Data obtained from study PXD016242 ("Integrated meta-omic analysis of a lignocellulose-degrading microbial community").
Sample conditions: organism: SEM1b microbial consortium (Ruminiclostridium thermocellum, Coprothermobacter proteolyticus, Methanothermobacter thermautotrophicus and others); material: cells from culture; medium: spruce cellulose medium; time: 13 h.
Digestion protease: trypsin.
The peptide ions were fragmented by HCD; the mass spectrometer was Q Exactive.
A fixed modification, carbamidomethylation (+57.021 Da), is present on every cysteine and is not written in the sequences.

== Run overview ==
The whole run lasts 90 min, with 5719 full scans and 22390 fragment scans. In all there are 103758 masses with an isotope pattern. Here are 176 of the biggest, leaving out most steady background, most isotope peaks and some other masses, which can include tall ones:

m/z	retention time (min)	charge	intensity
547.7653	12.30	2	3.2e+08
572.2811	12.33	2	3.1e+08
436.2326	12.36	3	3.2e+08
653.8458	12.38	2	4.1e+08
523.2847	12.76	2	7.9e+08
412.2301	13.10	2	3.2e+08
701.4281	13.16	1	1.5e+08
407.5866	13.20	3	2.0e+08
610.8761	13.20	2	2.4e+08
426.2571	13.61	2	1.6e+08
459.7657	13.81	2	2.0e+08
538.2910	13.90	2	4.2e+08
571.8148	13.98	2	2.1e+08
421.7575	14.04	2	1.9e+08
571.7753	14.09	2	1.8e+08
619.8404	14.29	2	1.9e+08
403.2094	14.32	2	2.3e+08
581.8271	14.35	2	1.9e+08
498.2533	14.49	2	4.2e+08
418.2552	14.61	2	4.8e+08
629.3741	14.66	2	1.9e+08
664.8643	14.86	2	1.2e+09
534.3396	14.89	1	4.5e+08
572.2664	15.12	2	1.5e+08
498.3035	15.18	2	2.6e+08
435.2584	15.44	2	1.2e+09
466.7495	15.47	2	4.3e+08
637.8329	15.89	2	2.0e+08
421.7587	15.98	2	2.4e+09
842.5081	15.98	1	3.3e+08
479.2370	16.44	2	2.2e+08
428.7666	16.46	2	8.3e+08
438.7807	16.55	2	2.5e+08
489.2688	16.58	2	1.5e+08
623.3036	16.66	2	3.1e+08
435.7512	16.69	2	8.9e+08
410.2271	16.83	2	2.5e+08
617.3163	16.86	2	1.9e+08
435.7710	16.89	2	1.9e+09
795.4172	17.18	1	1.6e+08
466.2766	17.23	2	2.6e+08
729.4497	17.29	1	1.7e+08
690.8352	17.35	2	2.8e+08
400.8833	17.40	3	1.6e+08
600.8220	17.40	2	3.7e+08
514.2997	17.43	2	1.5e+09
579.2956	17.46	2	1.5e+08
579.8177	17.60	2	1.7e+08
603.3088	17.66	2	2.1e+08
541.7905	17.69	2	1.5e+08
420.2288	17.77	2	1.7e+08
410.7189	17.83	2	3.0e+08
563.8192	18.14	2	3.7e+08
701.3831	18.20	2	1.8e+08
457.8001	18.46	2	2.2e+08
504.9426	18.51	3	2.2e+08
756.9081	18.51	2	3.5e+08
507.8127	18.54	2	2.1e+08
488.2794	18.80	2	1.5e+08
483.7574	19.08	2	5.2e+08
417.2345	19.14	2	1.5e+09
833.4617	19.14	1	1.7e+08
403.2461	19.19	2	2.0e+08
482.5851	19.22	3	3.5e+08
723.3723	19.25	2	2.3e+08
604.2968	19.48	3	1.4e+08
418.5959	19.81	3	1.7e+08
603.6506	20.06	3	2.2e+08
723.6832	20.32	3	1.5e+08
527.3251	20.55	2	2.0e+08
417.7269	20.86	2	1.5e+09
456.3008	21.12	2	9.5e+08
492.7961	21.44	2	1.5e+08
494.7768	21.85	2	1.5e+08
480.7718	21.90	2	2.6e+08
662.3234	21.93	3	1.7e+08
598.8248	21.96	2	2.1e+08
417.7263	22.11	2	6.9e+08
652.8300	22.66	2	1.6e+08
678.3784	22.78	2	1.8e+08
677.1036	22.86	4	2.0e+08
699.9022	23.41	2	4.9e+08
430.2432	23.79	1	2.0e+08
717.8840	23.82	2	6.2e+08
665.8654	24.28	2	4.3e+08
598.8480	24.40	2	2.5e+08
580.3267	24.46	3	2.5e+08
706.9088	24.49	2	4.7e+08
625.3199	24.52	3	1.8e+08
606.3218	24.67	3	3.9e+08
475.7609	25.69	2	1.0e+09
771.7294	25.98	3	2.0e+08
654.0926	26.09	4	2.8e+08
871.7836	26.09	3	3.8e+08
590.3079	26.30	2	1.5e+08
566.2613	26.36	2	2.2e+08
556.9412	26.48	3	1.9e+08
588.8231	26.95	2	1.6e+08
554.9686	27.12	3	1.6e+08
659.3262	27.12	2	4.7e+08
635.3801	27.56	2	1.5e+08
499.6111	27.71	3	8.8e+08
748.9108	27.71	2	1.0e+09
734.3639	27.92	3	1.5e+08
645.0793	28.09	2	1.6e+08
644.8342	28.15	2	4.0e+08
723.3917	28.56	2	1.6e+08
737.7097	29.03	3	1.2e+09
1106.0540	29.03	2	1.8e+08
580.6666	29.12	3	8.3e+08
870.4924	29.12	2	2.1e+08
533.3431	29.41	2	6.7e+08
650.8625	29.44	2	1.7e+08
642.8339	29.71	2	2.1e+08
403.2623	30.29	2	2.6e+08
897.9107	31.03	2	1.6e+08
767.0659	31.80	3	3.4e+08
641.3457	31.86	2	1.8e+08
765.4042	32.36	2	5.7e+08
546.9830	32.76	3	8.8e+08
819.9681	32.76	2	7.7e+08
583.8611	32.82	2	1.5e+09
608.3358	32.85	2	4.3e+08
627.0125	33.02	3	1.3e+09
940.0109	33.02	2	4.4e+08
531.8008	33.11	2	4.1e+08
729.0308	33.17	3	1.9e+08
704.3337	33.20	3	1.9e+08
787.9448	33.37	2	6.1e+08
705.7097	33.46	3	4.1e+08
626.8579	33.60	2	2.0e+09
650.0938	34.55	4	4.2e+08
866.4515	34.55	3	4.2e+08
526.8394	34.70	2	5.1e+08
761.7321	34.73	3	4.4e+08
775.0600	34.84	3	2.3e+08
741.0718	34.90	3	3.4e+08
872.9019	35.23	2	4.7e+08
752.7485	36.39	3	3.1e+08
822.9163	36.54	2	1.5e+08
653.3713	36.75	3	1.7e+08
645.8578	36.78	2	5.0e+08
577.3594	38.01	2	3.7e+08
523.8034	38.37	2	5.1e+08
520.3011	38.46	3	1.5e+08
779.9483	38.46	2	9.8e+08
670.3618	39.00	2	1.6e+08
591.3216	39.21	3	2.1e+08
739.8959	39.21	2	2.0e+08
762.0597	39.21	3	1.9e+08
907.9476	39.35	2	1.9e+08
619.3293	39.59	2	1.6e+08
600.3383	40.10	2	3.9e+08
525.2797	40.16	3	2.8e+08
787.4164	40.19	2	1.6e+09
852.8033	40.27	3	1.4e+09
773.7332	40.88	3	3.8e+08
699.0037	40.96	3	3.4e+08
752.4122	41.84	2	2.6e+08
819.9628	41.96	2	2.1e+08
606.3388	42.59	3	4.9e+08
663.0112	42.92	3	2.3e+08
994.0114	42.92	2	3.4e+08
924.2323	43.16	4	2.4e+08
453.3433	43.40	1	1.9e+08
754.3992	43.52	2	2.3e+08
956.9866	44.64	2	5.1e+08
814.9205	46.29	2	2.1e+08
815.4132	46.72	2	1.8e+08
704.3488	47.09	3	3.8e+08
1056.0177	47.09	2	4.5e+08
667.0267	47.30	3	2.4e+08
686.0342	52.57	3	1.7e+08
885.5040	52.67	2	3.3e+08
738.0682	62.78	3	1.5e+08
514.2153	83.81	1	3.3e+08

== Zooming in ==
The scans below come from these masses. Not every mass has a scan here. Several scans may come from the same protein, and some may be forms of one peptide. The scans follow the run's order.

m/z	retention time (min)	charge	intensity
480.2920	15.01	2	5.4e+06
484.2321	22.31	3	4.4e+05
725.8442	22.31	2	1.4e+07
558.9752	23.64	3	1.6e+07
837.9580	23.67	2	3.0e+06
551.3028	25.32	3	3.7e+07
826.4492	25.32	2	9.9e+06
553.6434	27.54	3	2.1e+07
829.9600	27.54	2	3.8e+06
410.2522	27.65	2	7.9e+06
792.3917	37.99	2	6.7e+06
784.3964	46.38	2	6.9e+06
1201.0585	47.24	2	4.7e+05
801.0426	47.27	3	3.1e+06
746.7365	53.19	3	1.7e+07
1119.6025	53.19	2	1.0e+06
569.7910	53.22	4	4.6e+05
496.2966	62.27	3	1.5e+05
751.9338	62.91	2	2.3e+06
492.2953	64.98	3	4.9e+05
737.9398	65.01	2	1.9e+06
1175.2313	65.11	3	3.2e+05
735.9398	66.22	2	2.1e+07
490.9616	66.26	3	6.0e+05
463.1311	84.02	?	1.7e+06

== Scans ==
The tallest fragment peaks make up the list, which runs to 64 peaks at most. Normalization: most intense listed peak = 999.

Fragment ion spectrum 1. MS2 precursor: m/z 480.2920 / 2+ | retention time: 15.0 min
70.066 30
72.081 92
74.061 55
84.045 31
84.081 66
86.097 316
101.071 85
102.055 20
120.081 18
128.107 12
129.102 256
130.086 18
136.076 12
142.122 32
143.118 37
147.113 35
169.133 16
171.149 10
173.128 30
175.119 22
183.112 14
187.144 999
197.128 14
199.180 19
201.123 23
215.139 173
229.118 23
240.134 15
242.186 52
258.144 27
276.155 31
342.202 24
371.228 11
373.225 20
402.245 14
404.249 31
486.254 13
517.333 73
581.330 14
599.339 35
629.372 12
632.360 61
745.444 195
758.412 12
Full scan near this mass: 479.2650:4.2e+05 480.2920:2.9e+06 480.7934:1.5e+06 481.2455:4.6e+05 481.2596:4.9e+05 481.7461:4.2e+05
Peak identities:
74.06 a1
84.05 imm(E-H2O)
84.08 imm(K-NH3)
86.10 imm(L/I)
102.06 imm(E)
129.10 y1-H2O
130.09 y1-NH3
147.11 y1
187.14 a2
197.13 b2-H2O
201.12 LD-CO internal
215.14 b2
229.12 LD internal
242.19 LK internal
258.14 y2-H2O
276.16 y2
342.20 ILD internal
371.23 LKE internal
373.23 y6^2+
404.25 y3
486.25 DLKE internal
517.33 y4
632.36 y5
745.44 y6
Top candidate: TILDLKEK (high)
Source protein: Phosphoribosylformylglycinamidine cyclo-ligase (purM, A3DEV1, Acetivibrio thermocellus)

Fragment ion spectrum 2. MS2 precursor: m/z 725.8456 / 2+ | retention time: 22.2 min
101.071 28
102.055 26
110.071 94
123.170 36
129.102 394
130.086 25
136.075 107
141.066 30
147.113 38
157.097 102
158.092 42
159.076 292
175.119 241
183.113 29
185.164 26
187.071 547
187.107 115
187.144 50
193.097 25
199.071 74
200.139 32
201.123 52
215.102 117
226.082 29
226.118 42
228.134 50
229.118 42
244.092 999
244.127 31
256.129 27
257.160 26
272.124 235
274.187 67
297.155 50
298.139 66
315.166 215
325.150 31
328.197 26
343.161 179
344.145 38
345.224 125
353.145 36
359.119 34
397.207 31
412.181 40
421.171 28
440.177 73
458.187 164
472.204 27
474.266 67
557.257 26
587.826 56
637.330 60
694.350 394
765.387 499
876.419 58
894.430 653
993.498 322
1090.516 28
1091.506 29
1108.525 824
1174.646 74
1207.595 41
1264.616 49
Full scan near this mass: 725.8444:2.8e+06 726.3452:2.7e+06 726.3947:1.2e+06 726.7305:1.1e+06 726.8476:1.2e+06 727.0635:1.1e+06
Peak identities:
102.06 imm(E)
129.10 GV-CO internal
136.08 imm(Y)
157.10 GV internal
158.09 y1-NH3
159.08 a2
175.12 y1
187.07 b2
187.11 VD-CO internal
201.12 VE-CO internal
215.10 VD internal
226.08 b3-H2O
228.13 AGV internal
229.12 VE internal
244.09 b3
257.16 y2-NH3
272.12 GVD internal
274.19 y2
315.17 a4
325.15 b4-H2O
328.20 y3-NH3
343.16 b4
344.15 DVE internal
345.22 y3
421.17 EAGY internal
440.18 b5-H2O
458.19 b5
474.27 y4
557.26 b6
637.33 y5
694.35 y6
765.39 y7
876.42 y8-H2O
894.43 y8
993.50 y9
1090.52 y10-H2O
1091.51 y10-NH3
1108.53 y10
1207.60 y11
1264.62 y12
Top candidate: DAGVDVEAGYEAVR (high)
Source protein: Phosphoribosylformylglycinamidine cyclo-ligase (purM, A3DEV1, Acetivibrio thermocellus)

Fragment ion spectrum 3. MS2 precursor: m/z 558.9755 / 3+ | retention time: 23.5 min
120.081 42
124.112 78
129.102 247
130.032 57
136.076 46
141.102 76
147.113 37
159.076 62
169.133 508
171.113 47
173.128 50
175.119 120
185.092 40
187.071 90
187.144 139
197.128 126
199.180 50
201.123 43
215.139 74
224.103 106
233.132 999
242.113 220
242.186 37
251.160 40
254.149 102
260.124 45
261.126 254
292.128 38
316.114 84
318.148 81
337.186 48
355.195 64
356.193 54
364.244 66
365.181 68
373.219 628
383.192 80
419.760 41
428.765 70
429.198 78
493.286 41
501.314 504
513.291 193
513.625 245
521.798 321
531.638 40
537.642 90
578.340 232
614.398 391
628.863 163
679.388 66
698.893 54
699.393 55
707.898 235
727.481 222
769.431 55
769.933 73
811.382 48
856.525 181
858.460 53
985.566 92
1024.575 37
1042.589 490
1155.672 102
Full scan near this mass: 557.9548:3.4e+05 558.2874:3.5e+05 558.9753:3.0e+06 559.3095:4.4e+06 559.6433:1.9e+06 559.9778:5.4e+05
Peak identities:
159.08 GT internal
171.11 LG internal
175.12 y1
187.07 GE internal
187.14 TL-CO internal
197.13 b2-CH4SO
215.14 TL internal
233.13 a2
242.11 GTT-H2O internal
242.19 IK internal
251.16 y4^2+
254.15 b3-CH4SO
260.12 GTT internal
261.13 b2
316.11 GEE internal
318.15 b3
355.20 b4-CH4SO
356.19 y3-NH3
364.24 y6^2+
373.22 y3
419.76 y7-H2O^2+
428.77 y7^2+
429.20 LGEE internal
493.29 y8^2+
501.31 y4
521.80 y9^2+
537.64 precursor-CH4SO^3+
578.34 y10^2+
614.40 y5
628.86 y11^2+
679.39 y12^2+
698.89 y13-H2O^2+
699.39 y13-H2O^2+ isotope
707.90 y13^2+
727.48 y6
856.53 y7
985.57 y8
1024.58 y9-H2O
1042.59 y9
1155.67 y10
Top candidate: M[+15.9949]LGTTLGEELIKPTR (high)
Source protein: Phosphoribosylformylglycinamidine cyclo-ligase (purM, A3DEV1, Acetivibrio thermocellus)

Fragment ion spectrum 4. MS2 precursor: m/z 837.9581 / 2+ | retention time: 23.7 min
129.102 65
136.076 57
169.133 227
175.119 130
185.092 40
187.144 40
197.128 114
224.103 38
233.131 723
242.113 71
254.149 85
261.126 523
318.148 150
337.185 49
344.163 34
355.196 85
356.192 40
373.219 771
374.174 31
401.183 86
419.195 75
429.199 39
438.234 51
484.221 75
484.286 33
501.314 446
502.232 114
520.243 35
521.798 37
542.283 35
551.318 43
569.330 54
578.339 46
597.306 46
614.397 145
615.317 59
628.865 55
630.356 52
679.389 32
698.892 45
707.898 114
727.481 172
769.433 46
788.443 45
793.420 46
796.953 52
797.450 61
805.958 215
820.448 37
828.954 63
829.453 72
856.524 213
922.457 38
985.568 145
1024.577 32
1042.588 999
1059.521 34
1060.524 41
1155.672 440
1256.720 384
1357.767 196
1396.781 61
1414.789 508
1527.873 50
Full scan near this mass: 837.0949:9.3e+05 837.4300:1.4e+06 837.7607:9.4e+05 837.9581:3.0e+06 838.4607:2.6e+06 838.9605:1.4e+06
The same neutral mass as scan 3, in a different charge state and at about the same time. Shared peaks include scan 3's y8, y9, y9^2+, y10, y10^2+, y11^2+, y12^2+ and y13^2+.
Peak identities:
175.12 y1
197.13 b2-CH4SO
233.13 a2
254.15 b3-CH4SO
261.13 b2
318.15 b3
355.20 b4-CH4SO
356.19 y3-NH3
373.22 y3
401.18 b4-H2O
419.20 b4
429.20 LGEE internal
484.29 y4-NH3
501.31 y4
502.23 b5-H2O
520.24 b5
521.80 y9^2+
569.33 y10-H2O^2+
578.34 y10^2+
614.40 y5
615.32 b6-H2O
628.87 y11^2+
679.39 y12^2+
698.89 y13-H2O^2+
707.90 y13^2+
727.48 y6
805.96 precursor-CH4SO^2+
828.95 precursor-H2O^2+
829.45 precursor-H2O^2+ isotope
856.52 y7
985.57 y8
1024.58 y9-H2O
1042.59 y9
1155.67 y10
1256.72 y11
1357.77 y12
1396.78 y13-H2O
1414.79 y13
1527.87 y14
Top candidate: M[+15.9949]LGTTLGEELIKPTR (high)
Source protein: Phosphoribosylformylglycinamidine cyclo-ligase (purM, A3DEV1, Acetivibrio thermocellus)
Probable co-eluting peptide: YFGHGLGHGIGLQIHEYPSLSAR, charge 3, m/z 837.10; its peaks: y6 630.36, y7 793.42, y8 922.46, y9 1059.52

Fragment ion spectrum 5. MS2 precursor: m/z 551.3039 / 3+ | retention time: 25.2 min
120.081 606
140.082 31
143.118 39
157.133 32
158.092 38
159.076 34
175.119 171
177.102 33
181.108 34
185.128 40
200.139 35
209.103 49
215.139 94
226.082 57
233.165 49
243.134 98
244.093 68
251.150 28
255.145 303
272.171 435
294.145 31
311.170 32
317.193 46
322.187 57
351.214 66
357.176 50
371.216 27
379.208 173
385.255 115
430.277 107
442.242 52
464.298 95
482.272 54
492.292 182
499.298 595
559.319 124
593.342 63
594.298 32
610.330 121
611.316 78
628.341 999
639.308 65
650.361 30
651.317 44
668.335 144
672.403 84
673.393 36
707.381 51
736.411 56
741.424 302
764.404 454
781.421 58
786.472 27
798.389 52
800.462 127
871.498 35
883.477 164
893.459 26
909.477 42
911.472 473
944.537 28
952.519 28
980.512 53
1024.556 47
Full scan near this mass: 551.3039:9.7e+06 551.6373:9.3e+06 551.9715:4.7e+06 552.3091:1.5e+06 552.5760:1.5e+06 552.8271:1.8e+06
Peak identities:
120.08 imm(F)
143.12 a2
157.13 IA-CO internal
158.09 y1-NH3
159.08 TG internal
175.12 y1
181.11 AH-CO internal
185.13 IA internal
209.10 AH internal
215.14 IT internal
226.08 EN-H2O internal
243.13 IE internal
244.09 EN internal
251.15 HI internal
255.15 y2-NH3
272.17 y2
322.19 IAH internal
351.21 a4
357.18 IEN internal
371.22 y6^2+
379.21 b4
385.26 y3
464.30 a5
482.27 y4-NH3
492.29 b5
499.30 y4
593.34 b6
610.33 y5-H2O
611.32 y5-NH3
628.34 y5
650.36 b7
707.38 b8
736.41 a9
741.42 y6
764.40 b9
883.48 a10
893.46 b10-H2O
911.47 b10
1024.56 b11
Top candidate: GIAHITGGGFIENIPR (high)
Source protein: Phosphoribosylformylglycinamidine cyclo-ligase (purM, A3DEV1, Acetivibrio thermocellus)

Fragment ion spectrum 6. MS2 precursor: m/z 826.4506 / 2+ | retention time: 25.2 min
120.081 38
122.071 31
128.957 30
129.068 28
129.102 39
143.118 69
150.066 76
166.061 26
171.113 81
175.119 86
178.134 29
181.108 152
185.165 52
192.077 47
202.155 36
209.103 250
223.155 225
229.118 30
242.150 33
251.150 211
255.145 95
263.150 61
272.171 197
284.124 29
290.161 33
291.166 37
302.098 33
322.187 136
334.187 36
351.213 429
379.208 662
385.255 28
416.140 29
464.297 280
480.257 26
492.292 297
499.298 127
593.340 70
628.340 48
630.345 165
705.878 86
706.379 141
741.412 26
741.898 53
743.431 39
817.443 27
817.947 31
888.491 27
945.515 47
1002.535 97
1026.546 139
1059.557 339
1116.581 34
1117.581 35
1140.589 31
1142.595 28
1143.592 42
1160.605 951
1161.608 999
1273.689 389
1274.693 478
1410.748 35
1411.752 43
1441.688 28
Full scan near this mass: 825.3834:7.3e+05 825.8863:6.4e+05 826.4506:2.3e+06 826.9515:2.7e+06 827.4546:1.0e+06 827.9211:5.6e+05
The same neutral mass as scan 5, at another charge and at about the same time. Shared peaks include that scan's b4, b5, b6, y1, y2, y3, y4 and y5.
Peak identities:
120.08 imm(F)
143.12 a2
171.11 b2
175.12 y1
181.11 AH-CO internal
209.10 AH internal
223.16 HI-CO internal
242.15 b3
251.15 HI internal
255.15 y2-NH3
272.17 y2
322.19 IAH internal
351.21 a4
379.21 b4
385.26 y3
464.30 a5
492.29 b5
499.30 y4
593.34 b6
628.34 y5
705.88 y13^2+
706.38 y13^2+ isotope
817.44 precursor-H2O^2+
817.95 precursor-H2O^2+ isotope
888.49 y7
945.52 y8
1002.54 y9
1059.56 y10
1142.60 y11-H2O
1160.61 y11
1161.61 y11 isotope
1273.69 y12
1274.69 y12 isotope
1410.75 y13
1411.75 y13 isotope
Top candidate: GIAHITGGGFIENIPR (high)
Source protein: Phosphoribosylformylglycinamidine cyclo-ligase (purM, A3DEV1, Acetivibrio thermocellus)

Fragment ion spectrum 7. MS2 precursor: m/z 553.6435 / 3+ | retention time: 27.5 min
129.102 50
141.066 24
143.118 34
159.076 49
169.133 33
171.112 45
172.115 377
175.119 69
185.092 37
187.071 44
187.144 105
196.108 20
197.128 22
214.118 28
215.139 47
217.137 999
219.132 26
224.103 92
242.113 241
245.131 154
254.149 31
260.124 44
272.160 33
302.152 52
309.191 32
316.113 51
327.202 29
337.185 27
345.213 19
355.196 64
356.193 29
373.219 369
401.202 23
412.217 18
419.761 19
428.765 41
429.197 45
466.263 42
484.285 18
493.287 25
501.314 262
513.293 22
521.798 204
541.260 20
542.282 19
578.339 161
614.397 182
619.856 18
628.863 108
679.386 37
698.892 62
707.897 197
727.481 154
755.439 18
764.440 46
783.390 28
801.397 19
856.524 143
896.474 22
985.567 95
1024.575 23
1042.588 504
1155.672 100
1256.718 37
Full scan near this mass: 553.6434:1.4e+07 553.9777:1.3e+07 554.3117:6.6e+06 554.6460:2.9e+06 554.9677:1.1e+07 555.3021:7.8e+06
Against scan 4, this peptide measures about 15.99 Da lighter. The peaks in common include that scan's y9, y9^2+, y10, y10^2+, y11, y11^2+, y12^2+ and y13^2+. Moved by the same mass: that scan's b2 to 245.13, b3 to 302.15.
Peak identities:
141.07 GT-H2O internal
143.12 LG-CO internal
159.08 GT internal
171.11 LG internal
175.12 y1
187.07 GE internal
187.14 TL-CO internal
197.13 TL-H2O internal
215.14 TL internal
217.14 a2
242.11 GTT-H2O internal
245.13 b2
254.15 LGT-H2O internal
260.12 GTT internal
272.16 LGT internal
302.15 b3
309.19 KPT-H2O internal
316.11 GEE internal
327.20 KPT internal
356.19 y3-NH3
373.22 y3
401.20 TLGE internal
419.76 y7-H2O^2+
428.77 y7^2+
429.20 LGEE internal
484.29 y4-NH3
493.29 y8^2+
501.31 y4
521.80 y9^2+
578.34 y10^2+
614.40 y5
619.86 y11-H2O^2+
628.86 y11^2+
679.39 y12^2+
698.89 y13-H2O^2+
707.90 y13^2+
727.48 y6
755.44 y14-H2O^2+
764.44 y14^2+
856.52 y7
985.57 y8
1024.58 y9-H2O
1042.59 y9
1155.67 y10
1256.72 y11
Top candidate: MLGTTLGEELIKPTR (high)
Source protein: Phosphoribosylformylglycinamidine cyclo-ligase (purM, A3DEV1, Acetivibrio thermocellus)

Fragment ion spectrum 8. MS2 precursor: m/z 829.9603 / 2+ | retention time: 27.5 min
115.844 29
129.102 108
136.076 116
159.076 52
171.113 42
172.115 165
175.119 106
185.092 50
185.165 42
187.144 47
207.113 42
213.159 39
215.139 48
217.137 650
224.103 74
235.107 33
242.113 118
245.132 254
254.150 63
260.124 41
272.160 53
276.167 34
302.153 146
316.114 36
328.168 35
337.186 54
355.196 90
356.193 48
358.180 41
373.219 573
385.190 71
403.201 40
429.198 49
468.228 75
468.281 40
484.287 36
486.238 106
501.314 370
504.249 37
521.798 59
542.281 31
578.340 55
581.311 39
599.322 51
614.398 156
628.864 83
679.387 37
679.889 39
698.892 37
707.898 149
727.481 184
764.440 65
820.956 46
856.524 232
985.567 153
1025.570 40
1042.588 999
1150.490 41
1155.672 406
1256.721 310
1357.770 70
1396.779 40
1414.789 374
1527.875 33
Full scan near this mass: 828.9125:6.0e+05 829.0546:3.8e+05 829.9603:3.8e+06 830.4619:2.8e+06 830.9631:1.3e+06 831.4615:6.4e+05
Same neutral mass as scan 7, in a different charge state and at about the same time. Shared peaks include scan 7's y9^2+, y10, y10^2+, y11, y11^2+, y12^2+, y13^2+ and y14^2+.
Peak identities:
159.08 GT internal
171.11 LG internal
175.12 y1
187.14 TL-CO internal
215.14 TL internal
217.14 a2
242.11 GTT-H2O internal
245.13 b2
254.15 LGT-H2O internal
260.12 GTT internal
272.16 LGT internal
276.17 y2
302.15 b3
316.11 GEE internal
356.19 y3-NH3
373.22 y3
385.19 b4-H2O
403.20 b4
429.20 LGEE internal
484.29 y4-NH3
486.24 b5-H2O
501.31 y4
504.25 b5
521.80 y9^2+
578.34 y10^2+
599.32 b6-H2O
614.40 y5
628.86 y11^2+
679.39 y12^2+
679.89 y12^2+ isotope
698.89 y13-H2O^2+
707.90 y13^2+
727.48 y6
764.44 y14^2+
820.96 precursor-H2O^2+
856.52 y7
985.57 y8
1025.57 y9-NH3
1042.59 y9
1155.67 y10
1256.72 y11
1357.77 y12
1396.78 y13-H2O
1414.79 y13
1527.88 y14
Top candidate: MLGTTLGEELIKPTR (high)
Source protein: Phosphoribosylformylglycinamidine cyclo-ligase (purM, A3DEV1, Acetivibrio thermocellus)

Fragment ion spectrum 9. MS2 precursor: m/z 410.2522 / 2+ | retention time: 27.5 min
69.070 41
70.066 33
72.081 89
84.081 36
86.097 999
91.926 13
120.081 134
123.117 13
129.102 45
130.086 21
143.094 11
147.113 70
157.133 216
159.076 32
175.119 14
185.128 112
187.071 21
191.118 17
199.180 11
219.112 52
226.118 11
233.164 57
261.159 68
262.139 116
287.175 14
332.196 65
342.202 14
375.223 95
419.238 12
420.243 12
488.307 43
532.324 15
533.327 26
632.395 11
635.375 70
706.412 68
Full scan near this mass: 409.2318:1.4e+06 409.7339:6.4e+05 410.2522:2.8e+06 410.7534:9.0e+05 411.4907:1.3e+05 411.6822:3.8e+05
Peak identities:
84.08 imm(K-NH3)
86.10 imm(L/I)
120.08 imm(F)
129.10 y1-H2O
130.09 y1-NH3
147.11 y1
157.13 a2
185.13 b2
191.12 AF-CO internal
219.11 AF internal
233.16 FL-CO internal
261.16 FL internal
262.14 y2
332.20 b3
342.20 LLD internal
375.22 y3
488.31 y4
635.38 y5
706.41 y6
Top candidate: IAFLLDK (high)
Source protein: Phosphoribosylformylglycinamidine cyclo-ligase (purM, A3DEV1, Acetivibrio thermocellus)

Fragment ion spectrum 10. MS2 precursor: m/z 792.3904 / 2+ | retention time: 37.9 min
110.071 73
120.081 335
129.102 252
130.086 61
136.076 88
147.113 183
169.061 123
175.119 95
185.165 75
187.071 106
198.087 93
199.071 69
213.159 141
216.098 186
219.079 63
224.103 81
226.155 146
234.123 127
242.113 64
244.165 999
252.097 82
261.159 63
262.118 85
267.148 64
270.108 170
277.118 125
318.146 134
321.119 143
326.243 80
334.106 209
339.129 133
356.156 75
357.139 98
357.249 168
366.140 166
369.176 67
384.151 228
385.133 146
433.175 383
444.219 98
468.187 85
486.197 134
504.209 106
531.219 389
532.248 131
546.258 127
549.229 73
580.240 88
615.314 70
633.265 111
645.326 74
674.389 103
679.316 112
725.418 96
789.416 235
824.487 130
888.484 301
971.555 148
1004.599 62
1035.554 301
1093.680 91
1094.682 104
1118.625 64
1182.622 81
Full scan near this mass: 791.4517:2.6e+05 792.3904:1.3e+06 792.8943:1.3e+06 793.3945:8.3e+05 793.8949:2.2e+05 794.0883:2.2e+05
Peak identities:
120.08 imm(F)
129.10 y1-H2O
130.09 y1-NH3
147.11 y1
169.06 b2-H2O
185.17 VI-CO internal
187.07 b2
198.09 TN-H2O internal
213.16 VI internal
216.10 TN internal
219.08 AM[+15.9949] internal
226.16 y2-H2O
234.12 NF-CO internal
244.17 y2
262.12 NF internal
270.11 b3-H2O
318.15 AM[+15.9949]V internal
334.11 DAM[+15.9949] internal
357.25 y3
384.15 b4-H2O
385.13 b4-NH3
433.18 VDAM[+15.9949] internal
531.22 b5-H2O
549.23 b5
674.39 y6
725.42 y7-CH4SO
789.42 y7
824.49 y8-CH4SO
888.48 y8
971.56 y9-CH4SO
1035.55 y9
1118.63 y10-CH4SO
1182.62 y10
Top candidate: EGTNFFVDAM[+15.9949]VIPK (high)
Source protein: Extracellular solute-binding protein family 1 (Cthe_0747, A3DDF3, Acetivibrio thermocellus)

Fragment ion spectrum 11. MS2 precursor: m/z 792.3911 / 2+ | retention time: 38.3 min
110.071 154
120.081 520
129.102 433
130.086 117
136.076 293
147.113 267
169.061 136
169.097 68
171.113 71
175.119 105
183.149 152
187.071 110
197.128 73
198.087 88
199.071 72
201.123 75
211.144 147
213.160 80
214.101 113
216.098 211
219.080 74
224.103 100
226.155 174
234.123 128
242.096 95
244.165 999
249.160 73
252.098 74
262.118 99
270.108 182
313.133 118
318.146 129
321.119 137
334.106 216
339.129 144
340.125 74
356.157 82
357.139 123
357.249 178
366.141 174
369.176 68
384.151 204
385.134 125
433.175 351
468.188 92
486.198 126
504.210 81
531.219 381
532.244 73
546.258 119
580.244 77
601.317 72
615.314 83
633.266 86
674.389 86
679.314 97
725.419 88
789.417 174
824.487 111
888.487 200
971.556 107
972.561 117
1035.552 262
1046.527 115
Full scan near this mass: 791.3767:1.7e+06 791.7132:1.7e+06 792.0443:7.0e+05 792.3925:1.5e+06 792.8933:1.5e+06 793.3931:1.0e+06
Same precursor as scan 10 and at about the same time. Shared peaks include scan 10's b2, y1, y2, y3, y6, y7, y8 and y9.
Peak identities:
120.08 imm(F)
129.10 y1-H2O
130.09 y1-NH3
147.11 y1
169.06 b2-H2O
187.07 b2
226.16 y2-H2O
244.17 y2
270.11 b3-H2O
318.15 AM[+15.9949]V internal
334.11 DAM[+15.9949] internal
357.25 y3
384.15 b4-H2O
385.13 b4-NH3
433.18 VDAM[+15.9949] internal
531.22 b5-H2O
674.39 y6
725.42 y7-CH4SO
789.42 y7
824.49 y8-CH4SO
888.49 y8
971.56 y9-CH4SO
972.56 y9-CH4SO isotope
1035.55 y9
Top candidate: EGTNFFVDAM[+15.9949]VIPK (high)
Source protein: Extracellular solute-binding protein family 1 (Cthe_0747, A3DDF3, Acetivibrio thermocellus)

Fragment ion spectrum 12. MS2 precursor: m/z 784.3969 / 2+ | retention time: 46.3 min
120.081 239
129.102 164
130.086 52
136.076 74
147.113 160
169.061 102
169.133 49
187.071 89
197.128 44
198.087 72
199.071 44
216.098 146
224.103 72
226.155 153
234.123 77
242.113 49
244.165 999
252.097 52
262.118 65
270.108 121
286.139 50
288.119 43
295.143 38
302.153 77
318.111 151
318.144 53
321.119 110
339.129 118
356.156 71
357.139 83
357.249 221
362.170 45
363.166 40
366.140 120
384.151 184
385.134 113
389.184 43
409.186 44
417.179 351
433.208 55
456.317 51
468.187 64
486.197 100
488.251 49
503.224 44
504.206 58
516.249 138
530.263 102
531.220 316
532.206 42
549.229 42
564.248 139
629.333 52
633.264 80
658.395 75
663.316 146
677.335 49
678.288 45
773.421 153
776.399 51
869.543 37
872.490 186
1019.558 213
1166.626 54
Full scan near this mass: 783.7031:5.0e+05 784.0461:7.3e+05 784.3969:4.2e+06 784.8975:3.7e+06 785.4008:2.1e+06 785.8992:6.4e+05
Against scan 10, the neutral mass is about 15.99 Da lighter. Recurring here: scan 10's b2, b5, y1, y2 and y3. Moved by the same mass: that scan's y6 to 658.40, y7 to 773.42, y8 to 872.49, y9 to 1019.56, y10 to 1166.63.
Peak identities:
120.08 imm(F)
129.10 y1-H2O
130.09 y1-NH3
147.11 y1
169.06 b2-H2O
187.07 b2
198.09 TN-H2O internal
216.10 TN internal
226.16 y2-H2O
234.12 NF-CO internal
244.17 y2
262.12 NF internal
270.11 b3-H2O
286.14 VDA internal
288.12 b3
295.14 FF internal
302.15 AMV internal
318.11 DAM internal
357.25 y3
362.17 FVD internal
363.17 TNF internal
384.15 b4-H2O
385.13 b4-NH3
409.19 NFF internal
417.18 VDAM internal
433.21 FVDA internal
456.32 y4
531.22 b5-H2O
532.21 b5-NH3
549.23 b5
658.40 y6
678.29 b6-H2O
773.42 y7
872.49 y8
1019.56 y9
1166.63 y10
Top candidate: EGTNFFVDAMVIPK (high)
Source protein: Extracellular solute-binding protein family 1 (Cthe_0747, A3DDF3, Acetivibrio thermocellus)

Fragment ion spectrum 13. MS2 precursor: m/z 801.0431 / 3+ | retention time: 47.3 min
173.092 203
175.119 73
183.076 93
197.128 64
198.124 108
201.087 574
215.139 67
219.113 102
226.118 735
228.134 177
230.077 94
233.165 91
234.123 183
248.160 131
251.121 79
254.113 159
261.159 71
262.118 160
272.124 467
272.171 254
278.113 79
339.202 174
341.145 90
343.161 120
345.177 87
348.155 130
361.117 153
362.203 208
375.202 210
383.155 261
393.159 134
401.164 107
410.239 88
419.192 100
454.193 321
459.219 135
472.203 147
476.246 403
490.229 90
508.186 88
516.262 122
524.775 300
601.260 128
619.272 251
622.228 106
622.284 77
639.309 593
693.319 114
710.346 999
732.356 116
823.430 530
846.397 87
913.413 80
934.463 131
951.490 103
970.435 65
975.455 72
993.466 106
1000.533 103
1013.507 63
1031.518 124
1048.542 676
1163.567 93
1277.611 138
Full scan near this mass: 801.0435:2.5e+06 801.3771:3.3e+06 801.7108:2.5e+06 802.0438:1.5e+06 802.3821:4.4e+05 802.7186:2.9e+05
Peak identities:
173.09 a2
183.08 b2-H2O
198.12 PQ-CO internal
201.09 b2
219.11 AF internal
226.12 PQ internal
228.13 IN internal
230.08 ND internal
233.17 FI-CO internal
234.12 NF-CO internal
248.16 y2
254.11 b3-H2O
261.16 FI internal
262.12 NF internal
272.12 b3
278.11 YN internal
339.20 PQI internal
341.15 DPQ internal
343.16 AAEA internal
345.18 y3-NH3
348.16 EAF internal
361.12 MND internal
362.20 y3
375.20 FIN internal
383.16 b4-H2O
393.16 NFM internal
401.16 b4
410.24 PQIA internal
419.19 AEAF internal
454.19 b5-H2O
459.22 y4-NH3
472.20 b5
476.25 y4
508.19 FMND internal
516.26 y9-NH3^2+
524.78 y9^2+
601.26 b6-H2O
619.27 b6
622.28 y5-NH3
639.31 y5
693.32 y6-NH3
710.35 y6
732.36 b7
823.43 y7
846.40 b8
934.46 y8-NH3
951.49 y8
975.46 b9-H2O
993.47 b9
1031.52 y9-NH3
1048.54 y9
1163.57 y10
1277.61 y11
Top candidate: EAAEAFINFMNDPQIAYNNTK (high)
Source protein: Extracellular solute-binding protein family 1 (Cthe_0747, A3DDF3, Acetivibrio thermocellus)

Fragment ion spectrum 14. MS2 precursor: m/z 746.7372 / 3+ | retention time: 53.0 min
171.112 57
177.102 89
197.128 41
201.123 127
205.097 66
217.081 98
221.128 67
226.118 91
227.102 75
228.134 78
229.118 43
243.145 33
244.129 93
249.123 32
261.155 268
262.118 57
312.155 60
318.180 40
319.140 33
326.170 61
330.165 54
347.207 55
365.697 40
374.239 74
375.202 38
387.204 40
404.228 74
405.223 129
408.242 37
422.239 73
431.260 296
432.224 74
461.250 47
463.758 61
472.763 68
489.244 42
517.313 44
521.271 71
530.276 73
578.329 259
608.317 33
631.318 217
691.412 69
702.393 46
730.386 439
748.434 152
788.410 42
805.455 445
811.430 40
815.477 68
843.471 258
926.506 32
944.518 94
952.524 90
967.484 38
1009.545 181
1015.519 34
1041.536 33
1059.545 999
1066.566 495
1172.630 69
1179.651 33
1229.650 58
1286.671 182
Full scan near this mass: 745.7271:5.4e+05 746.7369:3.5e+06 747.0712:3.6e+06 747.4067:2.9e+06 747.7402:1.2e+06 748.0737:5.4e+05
Peak identities:
171.11 IG internal
177.10 GF-CO internal
201.12 EV-CO internal
205.10 GF internal
217.08 TD internal
221.13 a2
227.10 PE internal
228.13 LN internal
229.12 EV internal
243.15 y2-H2O
244.13 y2-NH3
249.12 b2
261.16 y2
262.12 GGF internal
312.16 LTD-H2O internal
318.18 GLF internal
319.14 GGFG internal
326.17 PEV internal
330.17 LTD internal
365.70 b6^2+
374.24 y3
375.20 IGGF internal
405.22 b3
422.24 b7^2+
431.26 y4
432.22 FGLN internal
463.76 b8-H2O^2+
472.76 b8^2+
521.27 b9-H2O^2+
530.28 b9^2+
578.33 y5
631.32 b5
691.41 y6
702.39 a6
730.39 b6
748.43 y7
805.46 y8
815.48 a7
843.47 b7
926.51 b8-H2O
944.52 b8
952.52 y9
1009.55 y10
1041.54 b9-H2O
1059.55 b9
1066.57 y11
1172.63 b10
1179.65 y12
1229.65 b11
1286.67 b12
Top candidate: TFRPEVLTDIGGFGGLFGLNK (high)
Source protein: Phosphoribosylformylglycinamidine cyclo-ligase (purM, A3DEV1, Acetivibrio thermocellus)

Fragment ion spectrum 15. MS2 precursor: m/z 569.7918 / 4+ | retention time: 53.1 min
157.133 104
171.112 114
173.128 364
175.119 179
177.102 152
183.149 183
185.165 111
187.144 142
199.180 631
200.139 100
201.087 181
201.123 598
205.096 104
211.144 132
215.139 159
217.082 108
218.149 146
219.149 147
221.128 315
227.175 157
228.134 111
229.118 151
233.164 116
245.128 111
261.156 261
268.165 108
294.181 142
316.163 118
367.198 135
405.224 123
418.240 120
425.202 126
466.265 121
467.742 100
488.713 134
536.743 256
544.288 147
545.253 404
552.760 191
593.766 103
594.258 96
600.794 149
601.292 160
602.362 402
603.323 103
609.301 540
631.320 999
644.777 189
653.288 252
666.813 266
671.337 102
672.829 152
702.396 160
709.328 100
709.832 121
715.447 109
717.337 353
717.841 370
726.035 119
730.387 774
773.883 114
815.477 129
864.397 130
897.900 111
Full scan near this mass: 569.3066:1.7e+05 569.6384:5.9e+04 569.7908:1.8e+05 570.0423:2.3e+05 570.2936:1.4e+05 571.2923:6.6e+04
Peak identities: none made
Top candidate: not identified

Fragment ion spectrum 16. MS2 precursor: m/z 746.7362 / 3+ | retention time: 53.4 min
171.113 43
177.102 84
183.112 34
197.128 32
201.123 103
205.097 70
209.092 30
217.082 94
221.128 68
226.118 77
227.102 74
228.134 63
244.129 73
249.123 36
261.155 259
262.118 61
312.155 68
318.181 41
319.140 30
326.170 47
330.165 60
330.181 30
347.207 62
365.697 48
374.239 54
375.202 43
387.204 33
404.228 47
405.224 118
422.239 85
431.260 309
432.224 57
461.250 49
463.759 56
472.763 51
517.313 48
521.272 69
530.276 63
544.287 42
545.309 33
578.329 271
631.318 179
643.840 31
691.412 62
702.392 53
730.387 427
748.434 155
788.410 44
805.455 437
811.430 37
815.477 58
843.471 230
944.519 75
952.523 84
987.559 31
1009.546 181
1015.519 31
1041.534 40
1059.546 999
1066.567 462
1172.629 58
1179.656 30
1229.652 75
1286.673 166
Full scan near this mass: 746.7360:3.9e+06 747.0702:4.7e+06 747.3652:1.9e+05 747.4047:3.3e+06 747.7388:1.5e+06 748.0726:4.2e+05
Same precursor as scan 14 and at about the same time. The peaks in common include that scan's y5, y6, y7, y8, y9, y10, y11 and y12.
Peak identities:
171.11 IG internal
177.10 GF-CO internal
205.10 GF internal
209.09 PE-H2O internal
217.08 TD internal
221.13 a2
227.10 PE internal
228.13 LN internal
244.13 y2-NH3
249.12 b2
261.16 y2
262.12 GGF internal
312.16 LTD-H2O internal
318.18 GLF internal
319.14 GGFG internal
326.17 PEV internal
330.17 LTD internal
365.70 b6^2+
374.24 y3
375.20 IGGF internal
405.22 b3
422.24 b7^2+
431.26 y4
432.22 FGLN internal
463.76 b8-H2O^2+
472.76 b8^2+
521.27 b9-H2O^2+
530.28 b9^2+
578.33 y5
631.32 b5
643.84 b12^2+
691.41 y6
702.39 a6
730.39 b6
748.43 y7
805.46 y8
815.48 a7
843.47 b7
944.52 b8
952.52 y9
1009.55 y10
1041.53 b9-H2O
1059.55 b9
1066.57 y11
1172.63 b10
1179.66 y12
1229.65 b11
1286.67 b12
Top candidate: TFRPEVLTDIGGFGGLFGLNK (high)
Source protein: Phosphoribosylformylglycinamidine cyclo-ligase (purM, A3DEV1, Acetivibrio thermocellus)

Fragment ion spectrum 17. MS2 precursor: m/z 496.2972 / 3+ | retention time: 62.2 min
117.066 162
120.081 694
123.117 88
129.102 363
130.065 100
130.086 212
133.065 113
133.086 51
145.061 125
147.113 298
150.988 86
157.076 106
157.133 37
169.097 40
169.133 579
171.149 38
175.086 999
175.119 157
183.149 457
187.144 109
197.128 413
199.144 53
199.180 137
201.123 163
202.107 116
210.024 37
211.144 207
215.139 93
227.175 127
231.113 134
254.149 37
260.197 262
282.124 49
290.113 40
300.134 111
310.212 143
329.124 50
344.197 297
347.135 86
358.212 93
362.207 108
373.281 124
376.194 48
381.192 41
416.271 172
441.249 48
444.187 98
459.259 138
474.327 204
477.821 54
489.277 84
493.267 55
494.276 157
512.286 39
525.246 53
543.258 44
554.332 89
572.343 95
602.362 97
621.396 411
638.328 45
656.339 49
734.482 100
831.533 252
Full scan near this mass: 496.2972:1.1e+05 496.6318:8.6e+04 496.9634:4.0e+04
Peak identities:
117.07 a2
120.08 imm(F)
129.10 y1-H2O
130.09 y1-NH3
145.06 b2
147.11 y1
187.14 y3^2+
260.20 y2
310.21 PVL internal
329.12 b3-H2O
344.20 IFT-H2O internal
347.14 b3
358.21 PIF internal
362.21 IFT internal
373.28 y3
416.27 y7^2+
444.19 b4
459.26 PIFT internal
474.33 y4
512.29 W[+15.9949]PVL internal
525.25 b5-H2O
543.26 b5
572.34 PIFTL internal
621.40 y5
638.33 b6-H2O
656.34 b6
734.48 y6
831.53 y7
Top candidate: GSW[+15.9949]PVLPIFTLLK (medium)
Source protein: Phosphoribosylformylglycinamidine cyclo-ligase (purM, A3DEV1, Acetivibrio thermocellus), if the peptide is right

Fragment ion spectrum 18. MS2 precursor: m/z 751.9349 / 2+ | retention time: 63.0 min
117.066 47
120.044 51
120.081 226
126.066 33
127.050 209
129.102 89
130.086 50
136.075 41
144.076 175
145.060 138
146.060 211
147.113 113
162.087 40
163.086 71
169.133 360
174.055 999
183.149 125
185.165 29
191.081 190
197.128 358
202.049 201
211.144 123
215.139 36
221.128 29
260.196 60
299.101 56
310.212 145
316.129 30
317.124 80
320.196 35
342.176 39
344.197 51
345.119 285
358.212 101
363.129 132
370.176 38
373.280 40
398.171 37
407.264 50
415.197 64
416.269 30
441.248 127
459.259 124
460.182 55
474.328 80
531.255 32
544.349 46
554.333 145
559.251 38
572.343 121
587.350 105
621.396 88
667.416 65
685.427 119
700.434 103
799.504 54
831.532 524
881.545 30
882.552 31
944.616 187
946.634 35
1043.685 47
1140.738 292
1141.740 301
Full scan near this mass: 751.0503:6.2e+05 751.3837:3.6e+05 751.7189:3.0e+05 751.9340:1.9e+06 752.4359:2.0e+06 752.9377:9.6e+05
Peak identities:
117.07 a2
120.08 imm(F)
127.05 b2-H2O
129.10 y1-H2O
130.09 y1-NH3
145.06 b2
147.11 y1
260.20 y2
310.21 PVL internal
345.12 b3-H2O
358.21 PIF internal
363.13 b3
373.28 y3
407.26 y7-H2O^2+
415.20 W[+31.9898]PV internal
416.27 y7^2+
459.26 PIFT internal
460.18 b4
474.33 y4
531.26 a5
559.25 b5
572.34 PIFTL internal
621.40 y5
667.42 PVLPIF internal
685.43 PIFTLL internal
831.53 y7
944.62 y8
1043.69 y9
1140.74 y10
1141.74 y10 isotope
Top candidate: GSW[+31.9898]PVLPIFTLLK (fairly high)
Source protein: Phosphoribosylformylglycinamidine cyclo-ligase (purM, A3DEV1, Acetivibrio thermocellus)

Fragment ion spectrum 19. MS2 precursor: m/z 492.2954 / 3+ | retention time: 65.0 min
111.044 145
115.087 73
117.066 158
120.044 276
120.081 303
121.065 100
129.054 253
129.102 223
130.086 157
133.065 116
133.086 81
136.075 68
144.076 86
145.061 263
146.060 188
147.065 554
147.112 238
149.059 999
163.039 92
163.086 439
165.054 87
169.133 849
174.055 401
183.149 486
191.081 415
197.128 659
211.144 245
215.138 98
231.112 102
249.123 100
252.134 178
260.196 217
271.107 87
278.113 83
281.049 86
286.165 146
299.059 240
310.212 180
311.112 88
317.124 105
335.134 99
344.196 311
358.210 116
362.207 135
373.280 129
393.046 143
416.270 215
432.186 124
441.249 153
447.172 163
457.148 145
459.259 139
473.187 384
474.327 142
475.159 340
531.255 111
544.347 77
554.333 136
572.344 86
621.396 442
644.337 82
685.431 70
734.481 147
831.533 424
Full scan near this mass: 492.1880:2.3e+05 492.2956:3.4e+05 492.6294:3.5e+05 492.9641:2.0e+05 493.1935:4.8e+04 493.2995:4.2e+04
Against scan 18, the neutral mass is about 27.99 Da lighter. The peaks in common include scan 18's b2, y1, y2, y3, y4, y5, y7 and y7^2+. Moved by the same mass: scan 18's b3 to 335.13, b4 to 432.19, b5 to 531.26.
Peak identities:
117.07 a2
120.08 imm(F)
129.10 y1-H2O
130.09 y1-NH3
145.06 b2
147.11 y1
260.20 y2
310.21 PVL internal
317.12 b3-H2O
335.13 b3
344.20 IFT-H2O internal
358.21 PIF internal
362.21 IFT internal
373.28 y3
416.27 y7^2+
432.19 b4
459.26 PIFT internal
474.33 y4
531.26 b5
572.34 PIFTL internal
621.40 y5
644.34 b6
685.43 PIFTLL internal
734.48 y6
831.53 y7
Top candidate: GSW[+3.9949]PVLPIFTLLK (fairly high)
Source protein: Phosphoribosylformylglycinamidine cyclo-ligase (purM, A3DEV1, Acetivibrio thermocellus)

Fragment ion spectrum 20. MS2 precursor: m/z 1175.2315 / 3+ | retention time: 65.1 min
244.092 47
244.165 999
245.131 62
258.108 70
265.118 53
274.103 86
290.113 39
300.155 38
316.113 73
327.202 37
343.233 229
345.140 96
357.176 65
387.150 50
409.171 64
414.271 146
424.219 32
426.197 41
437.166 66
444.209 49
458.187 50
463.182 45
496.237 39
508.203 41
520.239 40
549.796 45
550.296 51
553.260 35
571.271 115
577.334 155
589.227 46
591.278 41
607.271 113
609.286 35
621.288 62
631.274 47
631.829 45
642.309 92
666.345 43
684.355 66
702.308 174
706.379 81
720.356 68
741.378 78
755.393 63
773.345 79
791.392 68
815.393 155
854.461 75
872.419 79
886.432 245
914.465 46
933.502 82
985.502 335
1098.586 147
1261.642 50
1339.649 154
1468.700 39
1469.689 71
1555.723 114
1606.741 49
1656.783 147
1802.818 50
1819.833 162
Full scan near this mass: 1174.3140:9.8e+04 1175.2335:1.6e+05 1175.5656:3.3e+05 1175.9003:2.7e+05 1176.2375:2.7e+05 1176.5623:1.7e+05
Peak identities:
244.09 NE internal
244.17 y2
245.13 b2
258.11 GEA internal
265.12 YT internal
274.10 SGE internal
300.16 IGE internal
316.11 GEE internal
327.20 AALA internal
343.23 y3
345.14 SGEA internal
357.18 ENL internal
387.15 GEEA internal
414.27 y4
437.17 YSGE internal
520.24 NLEY internal
577.33 y5
631.27 b6
702.31 b7
706.38 y6
815.39 b8
886.43 b9
933.50 y8
985.50 b10
1098.59 b11
1261.64 b12
1339.65 y11
1468.70 y12
1555.72 y13
1656.78 y14
1802.82 y15-NH3
1819.83 y15
Top candidate: MIGEEAALAVIYSGEAVYTSEYNENLEYAVPK (high)
Source protein: Extracellular solute-binding protein family 1 (Cthe_0747, A3DDF3, Acetivibrio thermocellus)

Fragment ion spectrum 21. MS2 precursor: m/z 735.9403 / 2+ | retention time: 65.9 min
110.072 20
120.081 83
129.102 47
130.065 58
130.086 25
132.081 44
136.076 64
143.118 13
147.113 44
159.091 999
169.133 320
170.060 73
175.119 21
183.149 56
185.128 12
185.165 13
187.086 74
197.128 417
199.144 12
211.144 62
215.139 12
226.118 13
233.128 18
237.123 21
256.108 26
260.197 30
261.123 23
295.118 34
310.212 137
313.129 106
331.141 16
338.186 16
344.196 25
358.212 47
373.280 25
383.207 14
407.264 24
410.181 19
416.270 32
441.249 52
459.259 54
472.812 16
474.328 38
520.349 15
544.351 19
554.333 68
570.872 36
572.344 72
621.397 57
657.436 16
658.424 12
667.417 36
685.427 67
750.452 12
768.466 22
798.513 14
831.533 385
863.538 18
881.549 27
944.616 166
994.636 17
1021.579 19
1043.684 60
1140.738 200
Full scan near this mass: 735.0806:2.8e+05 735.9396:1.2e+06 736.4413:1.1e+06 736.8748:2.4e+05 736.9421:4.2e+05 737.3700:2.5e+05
Against scan 19, this peptide measures about 4.00 Da lighter. Recurring here: scan 19's y1, y2, y3, y4, y5, y7 and y7^2+. Moved by the same mass: scan 19's b3 to 331.14.
Peak identities:
120.08 imm(F)
129.10 y1-H2O
130.09 y1-NH3
147.11 y1
159.09 imm(W)
169.13 PV-CO internal
183.15 LP-CO internal
197.13 PV internal
211.14 LP internal
215.14 TL internal
260.20 y2
310.21 PVL internal
313.13 b3-H2O
331.14 b3
358.21 PIF internal
373.28 y3
383.21 WPV internal
407.26 y7-H2O^2+
410.18 b4-H2O
416.27 y7^2+
459.26 PIFT internal
472.81 y8^2+
474.33 y4
520.35 PVLPI internal
570.87 y10^2+
572.34 PIFTL internal
621.40 y5
667.42 PVLPIF internal
685.43 PIFTLL internal
831.53 y7
944.62 y8
1043.68 y9
1140.74 y10
Top candidate: GSWPVLPIFTLLK (high)
Source protein: Phosphoribosylformylglycinamidine cyclo-ligase (purM, A3DEV1, Acetivibrio thermocellus)

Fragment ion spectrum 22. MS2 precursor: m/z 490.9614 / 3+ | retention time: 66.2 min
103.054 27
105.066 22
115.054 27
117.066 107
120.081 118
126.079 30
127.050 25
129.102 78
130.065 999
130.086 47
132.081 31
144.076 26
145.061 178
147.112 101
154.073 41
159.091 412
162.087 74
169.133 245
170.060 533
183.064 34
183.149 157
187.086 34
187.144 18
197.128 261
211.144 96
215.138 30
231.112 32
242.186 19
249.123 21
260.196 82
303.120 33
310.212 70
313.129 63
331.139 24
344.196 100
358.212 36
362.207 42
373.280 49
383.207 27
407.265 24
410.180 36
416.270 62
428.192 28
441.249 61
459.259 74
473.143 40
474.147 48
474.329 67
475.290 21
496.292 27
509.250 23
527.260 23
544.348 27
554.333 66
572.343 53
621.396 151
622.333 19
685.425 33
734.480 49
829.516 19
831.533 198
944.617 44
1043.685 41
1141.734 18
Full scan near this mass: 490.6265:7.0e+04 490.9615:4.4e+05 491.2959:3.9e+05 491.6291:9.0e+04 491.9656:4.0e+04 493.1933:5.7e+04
Same neutral mass as scan 21, in a different charge state and at about the same time. The peaks in common include that scan's y2, y3, y4, y5, y7, y7^2+, y8 and y9.
Peak identities:
117.07 a2
120.08 imm(F)
127.05 b2-H2O
129.10 y1-H2O
130.09 y1-NH3
145.06 b2
147.11 y1
159.09 imm(W)
187.14 y3^2+
242.19 y2-H2O
260.20 y2
310.21 PVL internal
313.13 b3-H2O
331.14 b3
344.20 IFT-H2O internal
358.21 PIF internal
362.21 IFT internal
373.28 y3
383.21 WPV internal
407.27 y7-H2O^2+
410.18 b4-H2O
416.27 y7^2+
428.19 b4
459.26 PIFT internal
474.33 y4
475.29 IFTL internal
496.29 WPVL internal
509.25 b5-H2O
527.26 b5
572.34 PIFTL internal
621.40 y5
622.33 b6-H2O
685.43 PIFTLL internal
734.48 y6
831.53 y7
944.62 y8
1043.69 y9
Top candidate: GSWPVLPIFTLLK (high)
Source protein: Phosphoribosylformylglycinamidine cyclo-ligase (purM, A3DEV1, Acetivibrio thermocellus)

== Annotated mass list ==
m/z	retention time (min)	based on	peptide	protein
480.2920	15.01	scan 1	TILDLKEK	purM
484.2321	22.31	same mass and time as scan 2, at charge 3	DAGVDVEAGYEAVR	purM
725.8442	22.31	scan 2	DAGVDVEAGYEAVR	purM
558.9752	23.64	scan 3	M[+15.9949]LGTTLGEELIKPTR	purM
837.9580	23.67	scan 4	M[+15.9949]LGTTLGEELIKPTR	purM
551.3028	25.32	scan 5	GIAHITGGGFIENIPR	purM
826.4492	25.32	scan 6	GIAHITGGGFIENIPR	purM
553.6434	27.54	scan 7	MLGTTLGEELIKPTR	purM
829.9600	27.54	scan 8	MLGTTLGEELIKPTR	purM
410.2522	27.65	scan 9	IAFLLDK	purM
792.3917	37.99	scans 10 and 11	EGTNFFVDAM[+15.9949]VIPK	Extracellular solute-binding protein family 1 (A3DDF3)
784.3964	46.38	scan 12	EGTNFFVDAMVIPK	Extracellular solute-binding protein family 1 (A3DDF3)
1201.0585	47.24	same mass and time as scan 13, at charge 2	EAAEAFINFMNDPQIAYNNTK	Extracellular solute-binding protein family 1 (A3DDF3)
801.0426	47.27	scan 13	EAAEAFINFMNDPQIAYNNTK	Extracellular solute-binding protein family 1 (A3DDF3)
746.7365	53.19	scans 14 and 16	TFRPEVLTDIGGFGGLFGLNK	purM
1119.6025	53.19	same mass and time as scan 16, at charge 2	TFRPEVLTDIGGFGGLFGLNK	purM
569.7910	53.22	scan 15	unassigned	-
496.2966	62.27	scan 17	GSW[+15.9949]PVLPIFTLLK (uncertain)	purM, if the peptide is right
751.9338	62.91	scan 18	GSW[+31.9898]PVLPIFTLLK	purM
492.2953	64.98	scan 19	GSW[+3.9949]PVLPIFTLLK	purM
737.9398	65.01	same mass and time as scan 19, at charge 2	GSW[+3.9949]PVLPIFTLLK	purM
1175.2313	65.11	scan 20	MIGEEAALAVIYSGEAVYTSEYNENLEYAVPK	Extracellular solute-binding protein family 1 (A3DDF3)
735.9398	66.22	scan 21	GSWPVLPIFTLLK	purM
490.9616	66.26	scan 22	GSWPVLPIFTLLK	purM
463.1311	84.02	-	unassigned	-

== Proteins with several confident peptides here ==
- Scans 1, 2, 3, 4, 5, 6, 7, 8, 9, 14, 16, 18, 19, 21 and 22: 7 peptides of Phosphoribosylformylglycinamidine cyclo-ligase (purM, A3DEV1, Acetivibrio thermocellus). These scans cover residues 6-19, 28-48, 69-75, 210-224, 229-236, 241-256 and 269-281 of its 340 residues. Scan 17 may belong here too.
- Scans 10, 11, 12, 13 and 20: 3 peptides of Extracellular solute-binding protein family 1 (Cthe_0747, A3DDF3, Acetivibrio thermocellus). These scans cover residues 222-267 and 273-293 of its 354 residues.